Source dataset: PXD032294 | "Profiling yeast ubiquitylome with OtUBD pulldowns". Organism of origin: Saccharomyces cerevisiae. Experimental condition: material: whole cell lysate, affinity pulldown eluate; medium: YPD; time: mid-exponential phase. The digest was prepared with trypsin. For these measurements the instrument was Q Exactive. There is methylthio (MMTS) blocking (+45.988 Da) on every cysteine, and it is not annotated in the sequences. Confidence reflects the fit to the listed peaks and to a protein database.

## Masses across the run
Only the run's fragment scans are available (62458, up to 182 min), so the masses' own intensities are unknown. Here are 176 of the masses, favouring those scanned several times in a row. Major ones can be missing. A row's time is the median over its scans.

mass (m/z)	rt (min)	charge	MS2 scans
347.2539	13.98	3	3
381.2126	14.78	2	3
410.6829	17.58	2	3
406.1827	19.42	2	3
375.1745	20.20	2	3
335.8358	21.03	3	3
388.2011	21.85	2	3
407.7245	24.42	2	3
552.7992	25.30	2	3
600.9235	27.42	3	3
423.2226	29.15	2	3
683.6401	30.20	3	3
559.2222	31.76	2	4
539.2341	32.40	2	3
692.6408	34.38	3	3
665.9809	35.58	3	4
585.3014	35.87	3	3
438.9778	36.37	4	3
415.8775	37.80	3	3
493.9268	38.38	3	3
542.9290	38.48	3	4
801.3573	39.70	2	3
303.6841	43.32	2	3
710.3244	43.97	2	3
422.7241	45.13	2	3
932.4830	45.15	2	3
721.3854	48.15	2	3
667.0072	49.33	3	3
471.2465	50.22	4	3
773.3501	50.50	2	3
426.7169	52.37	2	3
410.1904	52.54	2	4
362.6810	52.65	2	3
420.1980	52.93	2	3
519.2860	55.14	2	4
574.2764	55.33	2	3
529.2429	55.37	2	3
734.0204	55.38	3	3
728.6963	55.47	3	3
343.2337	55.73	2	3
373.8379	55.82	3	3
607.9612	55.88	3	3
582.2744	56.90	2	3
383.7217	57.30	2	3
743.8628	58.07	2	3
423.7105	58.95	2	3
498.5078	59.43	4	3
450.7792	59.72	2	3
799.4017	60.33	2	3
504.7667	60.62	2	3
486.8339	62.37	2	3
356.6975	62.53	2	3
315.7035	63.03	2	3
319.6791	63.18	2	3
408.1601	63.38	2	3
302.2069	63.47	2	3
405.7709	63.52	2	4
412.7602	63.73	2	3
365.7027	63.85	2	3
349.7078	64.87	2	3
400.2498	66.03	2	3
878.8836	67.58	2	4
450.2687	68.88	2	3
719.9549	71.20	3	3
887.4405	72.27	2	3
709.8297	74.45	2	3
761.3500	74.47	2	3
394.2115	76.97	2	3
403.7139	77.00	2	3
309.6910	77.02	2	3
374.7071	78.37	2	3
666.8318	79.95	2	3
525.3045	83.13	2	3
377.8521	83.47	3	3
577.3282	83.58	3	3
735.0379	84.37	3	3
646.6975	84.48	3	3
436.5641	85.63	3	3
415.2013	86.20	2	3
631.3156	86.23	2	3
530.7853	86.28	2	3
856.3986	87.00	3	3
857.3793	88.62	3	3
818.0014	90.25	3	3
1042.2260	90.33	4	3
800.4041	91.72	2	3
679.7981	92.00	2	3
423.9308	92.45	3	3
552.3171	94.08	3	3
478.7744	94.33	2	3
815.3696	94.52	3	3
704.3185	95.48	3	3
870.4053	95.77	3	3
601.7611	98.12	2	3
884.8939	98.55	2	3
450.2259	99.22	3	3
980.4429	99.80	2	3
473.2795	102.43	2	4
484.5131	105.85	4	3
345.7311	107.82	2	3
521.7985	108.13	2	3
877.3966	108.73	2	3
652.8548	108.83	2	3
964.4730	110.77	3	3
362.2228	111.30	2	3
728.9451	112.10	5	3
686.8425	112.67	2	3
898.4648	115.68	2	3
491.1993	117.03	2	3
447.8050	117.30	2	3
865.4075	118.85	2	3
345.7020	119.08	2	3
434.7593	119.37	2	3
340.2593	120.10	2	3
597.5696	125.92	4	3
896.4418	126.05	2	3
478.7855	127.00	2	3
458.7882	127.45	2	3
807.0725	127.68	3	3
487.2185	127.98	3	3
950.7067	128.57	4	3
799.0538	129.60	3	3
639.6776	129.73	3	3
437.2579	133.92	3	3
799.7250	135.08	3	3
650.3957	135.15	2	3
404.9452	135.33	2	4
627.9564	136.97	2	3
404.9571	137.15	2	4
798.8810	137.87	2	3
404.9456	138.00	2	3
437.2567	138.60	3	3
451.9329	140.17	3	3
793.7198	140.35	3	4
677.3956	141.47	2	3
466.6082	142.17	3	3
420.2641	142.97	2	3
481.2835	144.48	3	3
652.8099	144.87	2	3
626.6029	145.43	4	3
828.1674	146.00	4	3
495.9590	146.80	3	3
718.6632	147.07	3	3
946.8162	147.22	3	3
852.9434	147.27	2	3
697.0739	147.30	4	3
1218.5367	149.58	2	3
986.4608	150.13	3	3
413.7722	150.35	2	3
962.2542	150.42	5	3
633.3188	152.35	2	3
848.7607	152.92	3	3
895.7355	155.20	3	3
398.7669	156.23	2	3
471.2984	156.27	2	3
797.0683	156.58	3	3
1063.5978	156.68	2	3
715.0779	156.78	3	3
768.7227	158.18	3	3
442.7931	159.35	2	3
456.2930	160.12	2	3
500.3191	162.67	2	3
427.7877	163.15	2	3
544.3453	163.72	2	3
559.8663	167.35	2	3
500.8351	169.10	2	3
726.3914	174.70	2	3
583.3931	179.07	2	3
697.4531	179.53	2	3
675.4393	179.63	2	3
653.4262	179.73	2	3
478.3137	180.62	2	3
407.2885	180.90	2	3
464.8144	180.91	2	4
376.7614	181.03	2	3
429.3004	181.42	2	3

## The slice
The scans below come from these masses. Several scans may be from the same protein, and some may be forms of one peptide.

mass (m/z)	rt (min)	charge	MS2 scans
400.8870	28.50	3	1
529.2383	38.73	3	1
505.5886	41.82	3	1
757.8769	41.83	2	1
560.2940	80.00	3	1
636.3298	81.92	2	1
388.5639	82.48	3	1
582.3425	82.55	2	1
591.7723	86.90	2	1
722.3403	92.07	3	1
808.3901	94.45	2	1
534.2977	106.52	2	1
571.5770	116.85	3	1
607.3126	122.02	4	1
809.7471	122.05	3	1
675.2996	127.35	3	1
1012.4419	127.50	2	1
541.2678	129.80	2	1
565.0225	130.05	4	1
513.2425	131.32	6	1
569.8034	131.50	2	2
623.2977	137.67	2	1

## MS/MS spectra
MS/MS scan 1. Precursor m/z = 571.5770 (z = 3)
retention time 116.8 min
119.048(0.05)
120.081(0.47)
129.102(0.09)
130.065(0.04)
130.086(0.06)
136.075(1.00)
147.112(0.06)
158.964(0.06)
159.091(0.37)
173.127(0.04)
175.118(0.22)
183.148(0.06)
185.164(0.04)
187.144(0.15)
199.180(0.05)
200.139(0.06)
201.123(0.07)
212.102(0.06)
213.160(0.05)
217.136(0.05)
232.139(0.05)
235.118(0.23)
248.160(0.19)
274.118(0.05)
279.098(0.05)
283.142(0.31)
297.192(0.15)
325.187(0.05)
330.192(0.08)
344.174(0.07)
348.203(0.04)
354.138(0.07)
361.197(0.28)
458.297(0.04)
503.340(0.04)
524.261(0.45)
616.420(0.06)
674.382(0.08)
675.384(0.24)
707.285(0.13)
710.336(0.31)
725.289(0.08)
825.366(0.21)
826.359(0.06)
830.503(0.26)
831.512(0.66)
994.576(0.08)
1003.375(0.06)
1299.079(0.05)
Best candidate: HPLM(ox)DDYDWYWR, probability 99%
Source protein: Alpha-1,2 mannosyltransferase KTR1 (KTR1, P27810)
Matched peaks: Imm-Y at 136.08 | Imm-W at 159.09 | y(1)+ at 175.12 | b(2)+ at 235.12 | int DY at 279.10 | b(3)-H2O+ at 330.19 | y(2)-NH3+ at 344.17 | b(3)+ at 348.20 | y(2)+ at 361.20 | y(3)+ at 524.26 | b(6)-H2O+ at 707.29 | y(4)+ at 710.34 | b(6)+ at 725.29 | y(5)+ at 825.37 | b(8)+ at 1003.38

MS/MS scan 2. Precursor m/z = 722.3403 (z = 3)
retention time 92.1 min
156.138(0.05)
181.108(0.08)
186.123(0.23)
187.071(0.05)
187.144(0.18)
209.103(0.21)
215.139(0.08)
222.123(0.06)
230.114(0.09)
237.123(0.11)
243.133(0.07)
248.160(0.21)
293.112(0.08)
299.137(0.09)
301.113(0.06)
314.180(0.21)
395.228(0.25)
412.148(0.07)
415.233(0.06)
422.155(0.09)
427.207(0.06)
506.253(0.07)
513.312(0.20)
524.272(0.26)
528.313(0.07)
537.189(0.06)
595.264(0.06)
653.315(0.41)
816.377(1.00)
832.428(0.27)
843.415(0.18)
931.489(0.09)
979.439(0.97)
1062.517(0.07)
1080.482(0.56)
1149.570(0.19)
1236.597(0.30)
Best candidate: GKQTLEADNQTYYEEFTK, probability 99%
Source protein: Ribosome biogenesis protein MAK21 (MAK21, Q12176)
Matched peaks: b(2)+ at 186.12 | int AD at 187.07 | int TL-CO at 187.14 | int TL at 215.14 | int QT at 230.11 | int LE at 243.13 | y(2)+ at 248.16 | int YE at 293.11 | int ADN at 301.11 | b(3)+ at 314.18 | y(3)+ at 395.23 | b(4)+ at 415.23 | int YEE at 422.16 | y(4)+ at 524.27 | b(5)+ at 528.31 | y(5)+ at 653.32 | y(6)+ at 816.38 | b(8)+ at 843.42 | y(7)+ at 979.44 | y(8)+ at 1080.48

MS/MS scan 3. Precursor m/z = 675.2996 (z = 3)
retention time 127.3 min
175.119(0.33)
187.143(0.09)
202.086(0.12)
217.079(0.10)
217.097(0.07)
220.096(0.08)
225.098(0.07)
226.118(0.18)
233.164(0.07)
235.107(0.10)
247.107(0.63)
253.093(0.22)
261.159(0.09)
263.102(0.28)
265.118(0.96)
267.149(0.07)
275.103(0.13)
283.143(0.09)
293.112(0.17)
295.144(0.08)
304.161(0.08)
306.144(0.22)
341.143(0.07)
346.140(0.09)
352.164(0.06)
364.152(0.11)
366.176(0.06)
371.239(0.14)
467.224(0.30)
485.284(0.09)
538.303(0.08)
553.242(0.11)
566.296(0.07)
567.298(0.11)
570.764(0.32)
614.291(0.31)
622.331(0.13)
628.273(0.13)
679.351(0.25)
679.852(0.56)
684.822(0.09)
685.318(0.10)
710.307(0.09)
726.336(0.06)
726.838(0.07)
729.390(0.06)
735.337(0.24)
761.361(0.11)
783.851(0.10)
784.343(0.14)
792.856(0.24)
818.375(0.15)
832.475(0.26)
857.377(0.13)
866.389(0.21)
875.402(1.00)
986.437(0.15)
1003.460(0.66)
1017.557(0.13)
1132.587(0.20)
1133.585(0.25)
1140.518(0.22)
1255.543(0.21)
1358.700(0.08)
Best candidate: EYFDTLDHQGGFFYER, probability 99%
Source protein: Glycolipid 2-alpha-mannosyltransferase (KRE2, P27809)
Matched peaks: y(1)+ at 175.12 | int DT at 217.08 | int DH-CO at 225.10 | int FD-CO at 235.11 | int DH at 253.09 | int FD at 263.10 | a(2)+ at 265.12 | int FF-CO at 267.15 | b(2)-H2O+ at 275.10 | b(2)+ at 293.11 | int FF at 295.14 | y(2)+ at 304.16 | int FDT-H2O at 346.14 | int GFF at 352.16 | int FDT at 364.15 | int LDH at 366.18 | y(3)+ at 467.22 | y(9)++ at 570.76 | y(4)+ at 614.29 | y(10)++ at 628.27 | y(11)++ at 684.82 | y(11)++ M+1 at 685.32 | y(12)-H2O++ at 726.34 | y(12)-H2O++ M+1 at 726.84 | y(12)++ at 735.34 | y(5)+ at 761.36 | y(13)-H2O++ at 783.85 | y(13)-NH3++ at 784.34 | y(13)++ at 792.86 | y(6)+ at 818.38 | y(14)++ at 866.39 | y(7)+ at 875.40 | y(8)-NH3+ at 986.44 | y(8)+ at 1003.46 | y(9)+ at 1140.52 | y(10)+ at 1255.54

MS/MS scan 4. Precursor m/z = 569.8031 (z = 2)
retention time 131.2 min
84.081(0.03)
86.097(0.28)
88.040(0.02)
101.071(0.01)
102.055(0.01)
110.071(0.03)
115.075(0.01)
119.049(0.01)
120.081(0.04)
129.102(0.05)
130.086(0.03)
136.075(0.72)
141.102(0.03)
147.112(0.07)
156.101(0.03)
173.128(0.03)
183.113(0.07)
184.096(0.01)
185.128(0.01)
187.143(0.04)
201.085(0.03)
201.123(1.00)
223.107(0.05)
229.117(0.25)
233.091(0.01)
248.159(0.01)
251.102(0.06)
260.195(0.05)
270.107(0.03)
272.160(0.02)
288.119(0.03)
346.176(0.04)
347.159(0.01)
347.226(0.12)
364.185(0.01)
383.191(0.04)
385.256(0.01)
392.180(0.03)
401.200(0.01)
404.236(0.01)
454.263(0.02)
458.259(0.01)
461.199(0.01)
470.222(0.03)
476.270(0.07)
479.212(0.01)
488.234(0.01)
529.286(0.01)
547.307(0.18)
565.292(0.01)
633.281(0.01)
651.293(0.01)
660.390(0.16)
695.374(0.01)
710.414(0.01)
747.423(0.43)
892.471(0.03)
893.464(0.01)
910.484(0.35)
Best candidate: DLYSLAESIK, probability 99%
Source protein: Alpha-1,2 mannosyltransferase KTR1 (KTR1, P27810)
Matched peaks: Imm-K-NH3 at 84.08 | Imm-L/I at 86.10 | a(1)+ at 88.04 | Imm-E at 102.06 | y(1)-H2O+ at 129.10 | y(1)-NH3+ at 130.09 | Imm-Y at 136.08 | y(1)+ at 147.11 | int LA at 185.13 | int AE at 201.09 | a(2)+ at 201.12 | int YS-CO at 223.11 | b(2)+ at 229.12 | int YS-H2O at 233.09 | int YS at 251.10 | y(2)+ at 260.20 | int AES-H2O at 270.11 | int SLA at 272.16 | int AES at 288.12 | y(3)+ at 347.23 | a(3)+ at 364.19 | b(3)+ at 392.18 | int SLAE at 401.20 | y(4)-H2O+ at 458.26 | b(4)-H2O+ at 461.20 | y(4)+ at 476.27 | b(4)+ at 479.21 | y(5)+ at 547.31 | y(6)+ at 660.39 | y(7)+ at 747.42 | y(8)-H2O+ at 892.47 | y(8)-NH3+ at 893.46 | y(8)+ at 910.48

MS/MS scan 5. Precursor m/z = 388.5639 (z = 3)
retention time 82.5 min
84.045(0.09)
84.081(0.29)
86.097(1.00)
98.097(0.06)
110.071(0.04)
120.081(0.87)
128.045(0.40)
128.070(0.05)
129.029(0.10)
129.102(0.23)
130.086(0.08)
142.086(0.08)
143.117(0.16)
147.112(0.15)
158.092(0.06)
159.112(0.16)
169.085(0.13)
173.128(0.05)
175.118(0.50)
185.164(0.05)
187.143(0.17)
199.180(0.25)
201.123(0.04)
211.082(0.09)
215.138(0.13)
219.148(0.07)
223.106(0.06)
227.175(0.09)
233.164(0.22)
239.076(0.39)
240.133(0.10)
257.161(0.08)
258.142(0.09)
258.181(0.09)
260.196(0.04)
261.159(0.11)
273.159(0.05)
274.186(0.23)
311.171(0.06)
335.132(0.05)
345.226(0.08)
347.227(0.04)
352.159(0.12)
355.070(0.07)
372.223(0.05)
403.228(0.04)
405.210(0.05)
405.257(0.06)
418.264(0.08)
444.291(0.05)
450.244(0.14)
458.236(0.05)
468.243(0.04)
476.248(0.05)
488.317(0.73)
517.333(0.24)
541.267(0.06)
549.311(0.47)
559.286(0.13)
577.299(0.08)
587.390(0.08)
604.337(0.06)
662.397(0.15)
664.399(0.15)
Best candidate: EKATFVTLVR, probability 98%
Source protein: Alpha-1,2 mannosyltransferase KTR1 (KTR1, P27810)
Matched peaks: Imm-E-H2O at 84.05 | Imm-K-NH3 at 84.08 | Imm-L/I at 86.10 | Imm-F at 120.08 | y(1)-NH3+ at 158.09 | y(1)+ at 175.12 | b(2)-H2O+ at 240.13 | y(2)-NH3+ at 257.16 | b(2)+ at 258.14 | y(2)+ at 274.19 | b(3)-H2O+ at 311.17 | y(4)+ at 488.32 | b(5)-H2O+ at 559.29 | b(5)+ at 577.30 | y(5)+ at 587.39

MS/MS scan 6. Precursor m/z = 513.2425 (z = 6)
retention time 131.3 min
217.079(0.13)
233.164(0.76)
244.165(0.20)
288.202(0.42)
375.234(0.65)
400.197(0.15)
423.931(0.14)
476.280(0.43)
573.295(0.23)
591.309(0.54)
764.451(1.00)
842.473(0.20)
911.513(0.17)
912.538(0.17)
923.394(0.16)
Best candidate: SEIHHFGDIGYYHVPFHSCPIDTSIR via the M+1 peak, probability 60%
Source protein: Alpha-1,2 mannosyltransferase KTR1 (KTR1, P27810), if the peptide is right
Matched peaks: b(2)+ at 217.08 | y(2)+ at 288.20 | y(3)+ at 375.23 | int YHV at 400.20 | y(4)+ at 476.28 | y(5)-H2O+ at 573.30 | y(5)+ at 591.31 | b(8)+ at 923.39

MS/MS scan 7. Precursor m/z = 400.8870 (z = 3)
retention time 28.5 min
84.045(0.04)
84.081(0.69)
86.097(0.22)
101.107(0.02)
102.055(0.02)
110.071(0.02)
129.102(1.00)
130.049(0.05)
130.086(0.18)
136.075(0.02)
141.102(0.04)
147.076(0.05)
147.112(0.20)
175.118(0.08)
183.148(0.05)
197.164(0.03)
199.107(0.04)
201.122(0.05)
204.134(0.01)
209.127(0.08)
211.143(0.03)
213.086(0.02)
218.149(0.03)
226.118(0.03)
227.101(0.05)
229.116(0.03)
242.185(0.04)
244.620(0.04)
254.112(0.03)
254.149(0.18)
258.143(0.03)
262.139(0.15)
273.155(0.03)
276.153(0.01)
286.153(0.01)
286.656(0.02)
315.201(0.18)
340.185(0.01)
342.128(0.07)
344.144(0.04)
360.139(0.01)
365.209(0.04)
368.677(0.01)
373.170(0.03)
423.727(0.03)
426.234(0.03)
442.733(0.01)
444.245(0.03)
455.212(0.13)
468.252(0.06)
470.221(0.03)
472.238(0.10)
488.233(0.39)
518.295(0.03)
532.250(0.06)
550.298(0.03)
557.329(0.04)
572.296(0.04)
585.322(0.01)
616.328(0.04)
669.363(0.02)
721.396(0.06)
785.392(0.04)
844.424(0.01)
Best candidate: KVEDIKPEDK, probability 99%
Source protein: Ribosome biogenesis protein MAK21 (MAK21, Q12176)
Matched peaks: Imm-E-H2O at 84.05 | Imm-K-NH3 at 84.08 | Imm-L/I at 86.10 | a(1)+ at 101.11 | Imm-E at 102.06 | y(1)-H2O+ at 129.10 | y(1)-NH3+ at 130.09 | y(1)+ at 147.11 | b(2)-NH3+ at 211.14 | y(4)++ at 244.62 | y(2)+ at 262.14 | b(3)-NH3+ at 340.19 | int PED at 342.13 | int VED at 344.14 | y(6)++ at 365.21 | y(3)-H2O+ at 373.17 | a(4)+ at 444.25 | b(4)-NH3+ at 455.21 | y(4)-H2O+ at 470.22 | b(4)+ at 472.24 | y(4)+ at 488.23 | a(5)+ at 557.33 | b(5)+ at 585.32 | y(5)+ at 616.33

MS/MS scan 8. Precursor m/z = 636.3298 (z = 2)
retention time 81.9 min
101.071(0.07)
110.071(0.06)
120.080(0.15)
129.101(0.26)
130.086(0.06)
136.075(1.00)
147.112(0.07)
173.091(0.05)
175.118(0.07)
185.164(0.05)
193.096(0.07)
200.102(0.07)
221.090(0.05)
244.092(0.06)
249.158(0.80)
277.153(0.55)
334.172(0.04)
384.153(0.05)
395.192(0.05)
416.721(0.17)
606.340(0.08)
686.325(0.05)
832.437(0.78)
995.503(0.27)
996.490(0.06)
Best candidate: YLYPESTSALK, probability 90%
Source protein: General transcription and DNA repair factor IIH subunit TFB4 (TFB4, Q12004)
Matched peaks: y(1)-H2O+ at 129.10 | y(1)-NH3+ at 130.09 | Imm-Y at 136.08 | y(1)+ at 147.11 | a(2)+ at 249.16 | b(2)+ at 277.15 | y(8)++ at 416.72 | y(6)+ at 606.34 | y(8)+ at 832.44 | y(9)+ at 995.50

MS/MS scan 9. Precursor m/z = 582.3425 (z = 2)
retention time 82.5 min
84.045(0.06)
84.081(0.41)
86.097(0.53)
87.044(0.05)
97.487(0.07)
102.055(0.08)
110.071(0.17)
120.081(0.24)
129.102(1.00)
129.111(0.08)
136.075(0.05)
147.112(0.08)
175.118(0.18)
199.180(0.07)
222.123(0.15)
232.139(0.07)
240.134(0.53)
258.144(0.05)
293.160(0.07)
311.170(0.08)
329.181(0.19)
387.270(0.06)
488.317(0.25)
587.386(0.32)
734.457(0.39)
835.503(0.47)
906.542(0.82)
The same neutral mass as scan 5, in a different charge state and at about the same time. The peaks in common include scan 5's b(2)+, y(1)+, y(4)+ and y(5)+.
Best candidate: EKATFVTLVR, probability 99%
Source protein: Alpha-1,2 mannosyltransferase KTR1 (KTR1, P27810)
Matched peaks: Imm-E-H2O at 84.05 | Imm-K-NH3 at 84.08 | Imm-L/I at 86.10 | a(1)+ at 102.06 | Imm-F at 120.08 | y(1)+ at 175.12 | b(2)-H2O+ at 240.13 | b(2)+ at 258.14 | b(3)-H2O+ at 311.17 | b(3)+ at 329.18 | y(3)+ at 387.27 | y(4)+ at 488.32 | y(5)+ at 587.39 | y(6)+ at 734.46 | y(7)+ at 835.50 | y(8)+ at 906.54

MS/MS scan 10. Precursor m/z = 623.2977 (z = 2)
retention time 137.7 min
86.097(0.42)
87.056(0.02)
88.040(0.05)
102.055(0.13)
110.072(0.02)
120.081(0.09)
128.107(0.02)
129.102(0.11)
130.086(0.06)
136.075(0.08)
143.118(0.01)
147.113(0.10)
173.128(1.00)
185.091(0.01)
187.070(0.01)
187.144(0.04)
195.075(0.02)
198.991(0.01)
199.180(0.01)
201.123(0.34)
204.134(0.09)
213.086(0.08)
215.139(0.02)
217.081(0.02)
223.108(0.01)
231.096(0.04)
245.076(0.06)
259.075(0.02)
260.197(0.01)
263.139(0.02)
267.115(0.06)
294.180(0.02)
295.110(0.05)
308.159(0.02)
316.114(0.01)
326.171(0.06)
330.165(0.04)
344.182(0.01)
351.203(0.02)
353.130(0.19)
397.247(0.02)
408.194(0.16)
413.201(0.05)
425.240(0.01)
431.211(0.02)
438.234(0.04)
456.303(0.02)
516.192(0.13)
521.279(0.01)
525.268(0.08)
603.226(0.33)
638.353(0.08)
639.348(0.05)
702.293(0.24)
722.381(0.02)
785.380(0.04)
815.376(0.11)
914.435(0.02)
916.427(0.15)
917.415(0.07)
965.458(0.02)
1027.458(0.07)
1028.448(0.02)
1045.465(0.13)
Best candidate: SLETLVSYCGK, probability 99%
Source protein: Ribosome biogenesis protein MAK21 (MAK21, Q12176)
Matched peaks: Imm-L/I at 86.10 | Imm-E at 102.06 | y(1)-H2O+ at 129.10 | y(1)-NH3+ at 130.09 | Imm-Y at 136.08 | y(1)+ at 147.11 | a(2)+ at 173.13 | int TL-CO at 187.14 | b(2)+ at 201.12 | y(2)+ at 204.13 | int ET-H2O at 213.09 | int TL at 215.14 | int ET at 231.10 | int LET-H2O at 326.17 | b(3)+ at 330.17 | int LET at 344.18 | y(3)+ at 353.13 | y(7)++ at 408.19 | b(4)-H2O+ at 413.20 | b(4)+ at 431.21 | y(4)+ at 516.19 | y(5)+ at 603.23 | y(6)+ at 702.29 | y(7)+ at 815.38 | y(8)+ at 916.43 | y(9)-H2O+ at 1027.46 | y(9)-NH3+ at 1028.45 | y(9)+ at 1045.47

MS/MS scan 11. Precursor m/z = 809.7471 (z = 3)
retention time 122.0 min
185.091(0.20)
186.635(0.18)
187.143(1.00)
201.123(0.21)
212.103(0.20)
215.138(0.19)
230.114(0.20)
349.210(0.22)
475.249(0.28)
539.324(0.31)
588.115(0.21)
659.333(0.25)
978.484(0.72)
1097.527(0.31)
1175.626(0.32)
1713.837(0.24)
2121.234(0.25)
Best candidate: KVEDIKPEDKFFYQYFTTK via the M+1 peak, probability 60%
Source protein: Ribosome biogenesis protein MAK21 (MAK21, Q12176), if the peptide is right
Matched peaks: y(3)+ at 349.21 | y(5)+ at 659.33 | y(8)+ at 1097.53 | y(13)+ at 1713.84

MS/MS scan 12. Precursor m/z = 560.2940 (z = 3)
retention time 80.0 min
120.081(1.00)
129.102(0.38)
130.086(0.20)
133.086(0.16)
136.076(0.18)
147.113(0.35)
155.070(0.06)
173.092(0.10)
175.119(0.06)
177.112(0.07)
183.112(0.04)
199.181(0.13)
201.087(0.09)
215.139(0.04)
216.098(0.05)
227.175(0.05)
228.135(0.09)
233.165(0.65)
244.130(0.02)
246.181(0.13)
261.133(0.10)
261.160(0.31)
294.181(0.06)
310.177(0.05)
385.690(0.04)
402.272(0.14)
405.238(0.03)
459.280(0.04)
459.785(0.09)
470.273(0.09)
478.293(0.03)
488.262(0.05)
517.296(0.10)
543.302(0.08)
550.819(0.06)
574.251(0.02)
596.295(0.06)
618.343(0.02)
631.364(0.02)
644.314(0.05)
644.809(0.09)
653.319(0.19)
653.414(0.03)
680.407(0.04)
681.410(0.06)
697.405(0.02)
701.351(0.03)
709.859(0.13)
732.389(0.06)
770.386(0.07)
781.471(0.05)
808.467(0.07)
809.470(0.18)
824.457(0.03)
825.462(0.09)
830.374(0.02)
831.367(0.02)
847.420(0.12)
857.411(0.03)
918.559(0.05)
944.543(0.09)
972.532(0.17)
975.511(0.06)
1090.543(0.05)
Best candidate: FLINTDKDNTN(deam)GVVK, probability 99%
Source protein: Ribosome biogenesis protein MAK21 (MAK21, Q12176)
Matched peaks: Imm-F at 120.08 | y(1)-H2O+ at 129.10 | y(1)-NH3+ at 130.09 | y(1)+ at 147.11 | int LI-CO at 199.18 | int NT at 216.10 | int LI at 227.18 | int IN at 228.14 | a(2)+ at 233.17 | int DK at 244.13 | y(2)+ at 246.18 | b(2)+ at 261.16 | y(4)+ at 402.27 | b(4)-H2O+ at 470.27 | y(9)++ at 488.26 | y(5)+ at 517.30 | y(11)++ at 596.30 | y(6)+ at 618.34 | y(12)-H2O++ at 644.31 | y(12)-NH3++ at 644.81 | y(12)++ at 653.32 | y(13)-NH3++ at 701.35 | y(13)++ at 709.86 | y(7)+ at 732.39 | y(8)+ at 847.42 | y(9)+ at 975.51 | y(10)+ at 1090.54

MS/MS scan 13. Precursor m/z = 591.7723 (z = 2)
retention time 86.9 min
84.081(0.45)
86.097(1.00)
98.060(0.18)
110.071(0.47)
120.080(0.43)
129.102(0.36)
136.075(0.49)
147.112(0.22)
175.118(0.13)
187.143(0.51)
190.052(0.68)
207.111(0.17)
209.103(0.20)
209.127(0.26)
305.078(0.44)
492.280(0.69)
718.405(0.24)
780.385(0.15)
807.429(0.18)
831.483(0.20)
Best candidate: (ac)-M(ox)DAISDPTFK, probability 99%
Source protein: General transcription and DNA repair factor IIH subunit TFB4 (TFB4, Q12004)
Matched peaks: Imm-K-NH3 at 84.08 | Imm-L/I at 86.10 | Imm-F at 120.08 | y(1)-H2O+ at 129.10 | y(1)+ at 147.11 | b(1)+ at 190.05 | b(2)+ at 305.08 | y(4)+ at 492.28

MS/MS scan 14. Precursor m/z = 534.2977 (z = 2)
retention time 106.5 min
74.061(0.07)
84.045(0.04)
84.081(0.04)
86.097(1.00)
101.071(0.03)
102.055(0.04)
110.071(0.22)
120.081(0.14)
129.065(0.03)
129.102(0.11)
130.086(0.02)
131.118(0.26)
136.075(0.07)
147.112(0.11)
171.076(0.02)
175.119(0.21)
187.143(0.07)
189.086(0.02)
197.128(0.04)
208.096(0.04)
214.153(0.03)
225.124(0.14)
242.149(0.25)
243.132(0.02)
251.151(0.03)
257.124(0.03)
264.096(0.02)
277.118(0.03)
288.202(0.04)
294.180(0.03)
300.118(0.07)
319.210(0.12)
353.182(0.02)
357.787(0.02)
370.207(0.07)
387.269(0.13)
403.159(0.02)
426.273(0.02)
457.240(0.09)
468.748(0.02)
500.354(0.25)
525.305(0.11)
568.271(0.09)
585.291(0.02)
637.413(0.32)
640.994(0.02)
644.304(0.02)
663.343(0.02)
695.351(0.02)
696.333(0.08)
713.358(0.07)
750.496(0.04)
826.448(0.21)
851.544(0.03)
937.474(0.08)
Best candidate: LQIQQYFK, probability 99%
Source protein: Syntaxin UFE1 (UFE1, P41834)
Matched peaks: Imm-Q-NH3 at 84.05 | Imm-K-NH3 at 84.08 | Imm-L/I at 86.10 | Imm-Q at 101.07 | Imm-F at 120.08 | y(1)-H2O+ at 129.10 | y(1)-NH3+ at 130.09 | Imm-Y at 136.08 | y(1)+ at 147.11 | a(2)+ at 214.15 | b(2)-NH3+ at 225.12 | b(2)+ at 242.15 | int QQ at 257.12 | y(2)+ at 294.18 | int QIQ at 370.21 | y(3)+ at 457.24 | y(4)-NH3+ at 568.27 | y(5)-NH3+ at 696.33 | y(5)+ at 713.36 | y(6)+ at 826.45 | y(7)-NH3+ at 937.47

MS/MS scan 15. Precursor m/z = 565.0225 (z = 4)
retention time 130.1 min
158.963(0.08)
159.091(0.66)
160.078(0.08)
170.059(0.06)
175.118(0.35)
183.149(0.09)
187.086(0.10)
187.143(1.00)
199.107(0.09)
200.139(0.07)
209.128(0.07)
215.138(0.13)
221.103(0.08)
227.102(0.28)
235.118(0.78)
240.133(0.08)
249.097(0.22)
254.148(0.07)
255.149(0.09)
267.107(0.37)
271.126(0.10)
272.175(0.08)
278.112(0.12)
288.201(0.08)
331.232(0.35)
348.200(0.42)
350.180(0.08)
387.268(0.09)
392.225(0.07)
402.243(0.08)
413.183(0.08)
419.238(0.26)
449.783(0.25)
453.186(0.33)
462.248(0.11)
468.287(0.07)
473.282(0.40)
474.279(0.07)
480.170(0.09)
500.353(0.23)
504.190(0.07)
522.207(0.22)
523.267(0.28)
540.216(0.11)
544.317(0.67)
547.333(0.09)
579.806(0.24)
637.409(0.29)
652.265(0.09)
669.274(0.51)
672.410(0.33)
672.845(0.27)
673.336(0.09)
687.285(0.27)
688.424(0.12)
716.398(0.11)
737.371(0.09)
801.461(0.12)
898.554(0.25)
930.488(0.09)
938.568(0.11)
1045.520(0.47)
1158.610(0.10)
Best candidate: EHWSFPEWIDEEKAAQVR, probability 99%
Source protein: Alpha-1,2 mannosyltransferase KTR1 (KTR1, P27810)
Matched peaks: Imm-W at 159.09 | y(1)+ at 175.12 | int PE-CO at 199.11 | int KA at 200.14 | int PE at 227.10 | b(2)-H2O+ at 249.10 | b(2)+ at 267.11 | y(7)-H2O++ at 392.23 | y(3)+ at 402.24 | int PEW at 413.18 | b(3)+ at 453.19 | y(4)+ at 473.28 | b(4)-H2O+ at 522.21 | y(9)++ at 523.27 | b(4)+ at 540.22 | y(5)+ at 544.32 | y(10)++ at 579.81 | b(5)-H2O+ at 669.27 | y(6)+ at 672.41 | y(11)++ at 672.85 | b(5)+ at 687.29 | y(12)++ at 737.37 | y(7)+ at 801.46 | y(8)+ at 930.49 | y(9)+ at 1045.52 | y(10)+ at 1158.61

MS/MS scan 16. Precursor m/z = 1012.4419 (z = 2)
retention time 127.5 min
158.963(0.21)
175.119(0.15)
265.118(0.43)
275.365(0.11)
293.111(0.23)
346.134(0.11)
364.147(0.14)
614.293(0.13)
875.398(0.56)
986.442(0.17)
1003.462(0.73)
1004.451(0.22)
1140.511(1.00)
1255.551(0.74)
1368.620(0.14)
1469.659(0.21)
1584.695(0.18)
Same neutral mass as scan 3, in a different charge state and at about the same time. The peaks in common include that scan's b(2)+, y(1)+, y(4)+, y(7)+, y(8)+, y(9)+ and y(10)+.
Best candidate: EYFDTLDHQGGFFYER, probability 99%
Source protein: Glycolipid 2-alpha-mannosyltransferase (KRE2, P27809)
Matched peaks: y(1)+ at 175.12 | a(2)+ at 265.12 | b(2)+ at 293.11 | int FDT at 364.15 | y(4)+ at 614.29 | y(7)+ at 875.40 | y(8)-NH3+ at 986.44 | y(8)+ at 1003.46 | y(9)+ at 1140.51 | y(10)+ at 1255.55 | y(11)+ at 1368.62 | y(12)+ at 1469.66 | y(13)+ at 1584.70

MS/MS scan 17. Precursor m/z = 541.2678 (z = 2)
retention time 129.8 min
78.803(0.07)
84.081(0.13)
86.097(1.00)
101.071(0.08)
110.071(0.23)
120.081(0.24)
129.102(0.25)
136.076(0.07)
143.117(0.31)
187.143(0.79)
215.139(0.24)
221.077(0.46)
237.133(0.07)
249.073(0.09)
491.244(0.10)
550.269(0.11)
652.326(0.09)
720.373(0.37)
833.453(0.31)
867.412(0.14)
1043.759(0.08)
Best candidate: CVLGLFNNR, probability 90%
Source protein: Autophagy-related protein 22 (ATG22, P25568)
Matched peaks: Imm-L/I at 86.10 | Imm-F at 120.08 | a(2)+ at 221.08 | b(2)+ at 249.07 | y(4)+ at 550.27 | y(6)+ at 720.37 | y(7)+ at 833.45

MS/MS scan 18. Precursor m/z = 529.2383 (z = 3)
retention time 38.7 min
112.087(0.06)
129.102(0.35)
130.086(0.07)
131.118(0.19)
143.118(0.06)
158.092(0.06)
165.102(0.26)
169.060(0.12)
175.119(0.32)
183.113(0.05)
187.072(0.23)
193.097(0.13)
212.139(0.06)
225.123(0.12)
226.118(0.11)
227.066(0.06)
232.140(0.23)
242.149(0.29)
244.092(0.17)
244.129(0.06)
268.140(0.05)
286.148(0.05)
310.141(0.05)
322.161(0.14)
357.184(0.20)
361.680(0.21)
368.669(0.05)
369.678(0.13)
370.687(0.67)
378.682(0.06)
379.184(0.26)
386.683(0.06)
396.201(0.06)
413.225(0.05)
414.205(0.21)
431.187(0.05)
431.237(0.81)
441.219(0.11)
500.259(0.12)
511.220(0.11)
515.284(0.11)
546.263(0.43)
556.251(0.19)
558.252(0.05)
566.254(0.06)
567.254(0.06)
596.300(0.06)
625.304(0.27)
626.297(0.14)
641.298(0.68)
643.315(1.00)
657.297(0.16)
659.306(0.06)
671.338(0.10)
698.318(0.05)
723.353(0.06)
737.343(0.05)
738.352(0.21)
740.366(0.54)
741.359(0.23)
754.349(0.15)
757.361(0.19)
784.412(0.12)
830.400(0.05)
Best candidate: none found

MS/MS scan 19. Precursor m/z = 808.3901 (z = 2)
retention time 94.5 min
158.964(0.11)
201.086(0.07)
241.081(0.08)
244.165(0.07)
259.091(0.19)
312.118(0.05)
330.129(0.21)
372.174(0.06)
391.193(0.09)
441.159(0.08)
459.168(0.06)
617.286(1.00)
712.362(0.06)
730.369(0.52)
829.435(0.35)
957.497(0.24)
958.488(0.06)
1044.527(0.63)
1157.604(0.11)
Best candidate: EAEELSQVLPESER, probability 99%
Source protein: Autophagy-related protein 22 (ATG22, P25568)
Matched peaks: b(2)+ at 201.09 | int EE-H2O at 241.08 | int EE at 259.09 | b(3)-H2O+ at 312.12 | b(3)+ at 330.13 | int EEL at 372.17 | y(3)+ at 391.19 | b(4)-H2O+ at 441.16 | b(4)+ at 459.17 | y(5)+ at 617.29 | y(6)-H2O+ at 712.36 | y(6)+ at 730.37 | y(7)+ at 829.44 | y(8)+ at 957.50 | y(9)+ at 1044.53 | y(10)+ at 1157.60

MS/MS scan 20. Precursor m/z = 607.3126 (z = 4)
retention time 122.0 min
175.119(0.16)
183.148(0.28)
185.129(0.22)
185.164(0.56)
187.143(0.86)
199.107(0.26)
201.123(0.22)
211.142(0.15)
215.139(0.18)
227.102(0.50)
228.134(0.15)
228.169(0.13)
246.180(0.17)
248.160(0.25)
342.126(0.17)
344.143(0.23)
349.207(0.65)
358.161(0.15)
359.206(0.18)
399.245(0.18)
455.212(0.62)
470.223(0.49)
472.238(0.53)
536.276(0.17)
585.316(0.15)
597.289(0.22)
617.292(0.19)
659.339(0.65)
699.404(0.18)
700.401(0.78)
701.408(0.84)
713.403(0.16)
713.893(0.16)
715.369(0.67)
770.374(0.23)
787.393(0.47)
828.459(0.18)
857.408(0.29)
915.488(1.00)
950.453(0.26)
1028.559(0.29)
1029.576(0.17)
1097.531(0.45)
Relative to scan 7, this peptide measures about 1225.58 Da heavier. The peaks in common include that scan's b(4)+ and b(5)+. Shifted by that mass, divided by the ion's charge: scan 7's y(4)++ to 857.41 (y(13)++ here).
Best candidate: KVEDIKPEDKFFYQYFTTK, probability 99%
Source protein: Ribosome biogenesis protein MAK21 (MAK21, Q12176)
Matched peaks: b(2)-NH3+ at 211.14 | b(2)+ at 228.17 | y(2)+ at 248.16 | int PED at 342.13 | int VED at 344.14 | y(3)+ at 349.21 | int EDI at 358.16 | b(4)-NH3+ at 455.21 | int KPED at 470.22 | b(4)+ at 472.24 | b(5)+ at 585.32 | int PEDKF at 617.29 | y(5)+ at 659.34 | y(6)-NH3+ at 770.37 | y(6)+ at 787.39 | y(13)++ at 857.41 | y(7)+ at 950.45 | y(8)+ at 1097.53

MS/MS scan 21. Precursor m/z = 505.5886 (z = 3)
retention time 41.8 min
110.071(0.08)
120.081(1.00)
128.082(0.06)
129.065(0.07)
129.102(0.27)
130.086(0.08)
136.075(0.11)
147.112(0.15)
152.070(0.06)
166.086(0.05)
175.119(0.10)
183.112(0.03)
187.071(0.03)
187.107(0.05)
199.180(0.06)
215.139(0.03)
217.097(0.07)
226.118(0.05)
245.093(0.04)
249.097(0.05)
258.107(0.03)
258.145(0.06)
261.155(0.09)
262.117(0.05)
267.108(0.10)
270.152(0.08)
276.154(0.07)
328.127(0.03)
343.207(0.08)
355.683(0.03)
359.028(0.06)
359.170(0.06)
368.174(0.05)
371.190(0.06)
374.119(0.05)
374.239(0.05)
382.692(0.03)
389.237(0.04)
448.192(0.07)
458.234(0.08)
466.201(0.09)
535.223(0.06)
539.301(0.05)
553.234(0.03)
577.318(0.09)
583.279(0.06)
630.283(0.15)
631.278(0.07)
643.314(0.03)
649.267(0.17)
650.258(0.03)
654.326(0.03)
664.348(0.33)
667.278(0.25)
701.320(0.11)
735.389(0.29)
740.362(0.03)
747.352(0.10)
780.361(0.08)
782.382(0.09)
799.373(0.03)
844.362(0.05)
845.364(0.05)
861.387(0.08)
Best candidate: EHAQSNIASSTIEK, probability 99%
Source protein: Ribosome biogenesis protein MAK21 (MAK21, Q12176)
Matched peaks: Imm-H at 110.07 | y(1)-H2O+ at 129.10 | y(1)-NH3+ at 130.09 | y(1)+ at 147.11 | b(2)-H2O+ at 249.10 | y(2)-H2O+ at 258.15 | b(2)+ at 267.11 | y(2)+ at 276.15 | y(3)+ at 389.24 | b(4)-H2O+ at 448.19 | b(4)+ at 466.20 | b(5)-H2O+ at 535.22 | b(5)+ at 553.23 | y(5)+ at 577.32 | b(6)-H2O+ at 649.27 | y(6)+ at 664.35 | b(6)+ at 667.28 | y(7)+ at 735.39 | b(7)+ at 780.36

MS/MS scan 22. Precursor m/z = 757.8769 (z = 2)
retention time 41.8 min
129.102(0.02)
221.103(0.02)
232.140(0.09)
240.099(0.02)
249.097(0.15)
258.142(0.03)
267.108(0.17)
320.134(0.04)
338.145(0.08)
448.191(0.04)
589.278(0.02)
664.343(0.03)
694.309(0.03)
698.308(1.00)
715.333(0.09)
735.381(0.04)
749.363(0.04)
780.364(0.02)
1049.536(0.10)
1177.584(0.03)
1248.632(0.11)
Same neutral mass as scan 21, at another charge and at about the same time. Recurring here: scan 21's b(2)+, b(7)+, y(6)+ and y(7)+.
Best candidate: EHAQSNIASSTIEK, probability 90%
Source protein: Ribosome biogenesis protein MAK21 (MAK21, Q12176)
Matched peaks: y(1)-H2O+ at 129.10 | b(2)-H2O+ at 249.10 | y(2)-H2O+ at 258.14 | b(2)+ at 267.11 | b(3)-H2O+ at 320.13 | b(3)+ at 338.15 | b(4)-H2O+ at 448.19 | y(6)+ at 664.34 | y(7)+ at 735.38 | precursor-NH3++ at 749.36 | b(7)+ at 780.36 | y(10)+ at 1049.54 | y(11)+ at 1177.58 | y(12)+ at 1248.63

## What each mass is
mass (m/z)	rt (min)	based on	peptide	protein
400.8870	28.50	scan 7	KVEDIKPEDK	MAK21
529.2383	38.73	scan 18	unknown	-
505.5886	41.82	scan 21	EHAQSNIASSTIEK	MAK21
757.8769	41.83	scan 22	EHAQSNIASSTIEK	MAK21
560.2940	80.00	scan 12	FLINTDKDNTN(deam)GVVK	MAK21
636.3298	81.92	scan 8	YLYPESTSALK	TFB4
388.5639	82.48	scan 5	EKATFVTLVR	KTR1
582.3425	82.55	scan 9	EKATFVTLVR	KTR1
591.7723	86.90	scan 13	(ac)-M(ox)DAISDPTFK	TFB4
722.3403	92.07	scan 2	GKQTLEADNQTYYEEFTK	MAK21
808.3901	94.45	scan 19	EAEELSQVLPESER	ATG22
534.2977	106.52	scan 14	LQIQQYFK	UFE1
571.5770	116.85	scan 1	HPLM(ox)DDYDWYWR	KTR1
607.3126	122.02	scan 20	KVEDIKPEDKFFYQYFTTK	MAK21
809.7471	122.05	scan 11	KVEDIKPEDKFFYQYFTTK via the M+1 peak (uncertain)	MAK21, if the peptide is right
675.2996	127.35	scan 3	EYFDTLDHQGGFFYER	KRE2
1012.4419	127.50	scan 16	EYFDTLDHQGGFFYER	KRE2
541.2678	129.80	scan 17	CVLGLFNNR	ATG22
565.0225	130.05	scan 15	EHWSFPEWIDEEKAAQVR	KTR1
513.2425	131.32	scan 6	SEIHHFGDIGYYHVPFHSCPIDTSIR via the M+1 peak (uncertain)	KTR1, if the peptide is right
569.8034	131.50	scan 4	DLYSLAESIK	KTR1
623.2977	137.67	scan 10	SLETLVSYCGK	MAK21

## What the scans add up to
- Scans 1, 4, 5, 9 and 15: 4 peptides of Alpha-1,2 mannosyltransferase KTR1 (KTR1, P27810). These scans cover residues 71-80, 83-92, 138-155 and 185-196 of its 393 residues. Scan 6 may belong here too.
- Scans 2, 7, 10, 12, 20, 21 and 22: 6 peptides of Ribosome biogenesis protein MAK21 (MAK21, Q12176). These scans cover residues 141-154, 249-266, 304-314, 501-515 and 842-860 of its 1025 residues. Scan 11 may belong here too.
- Scans 8 and 13: 2 peptides of General transcription and DNA repair factor IIH subunit TFB4 (TFB4, Q12004). These scans cover residues 1-10 and 85-95 of its 338 residues.
- Scans 17 and 19: 2 peptides of Autophagy-related protein 22 (ATG22, P25568). These scans cover residues 80-88 and 512-525 of its 528 residues.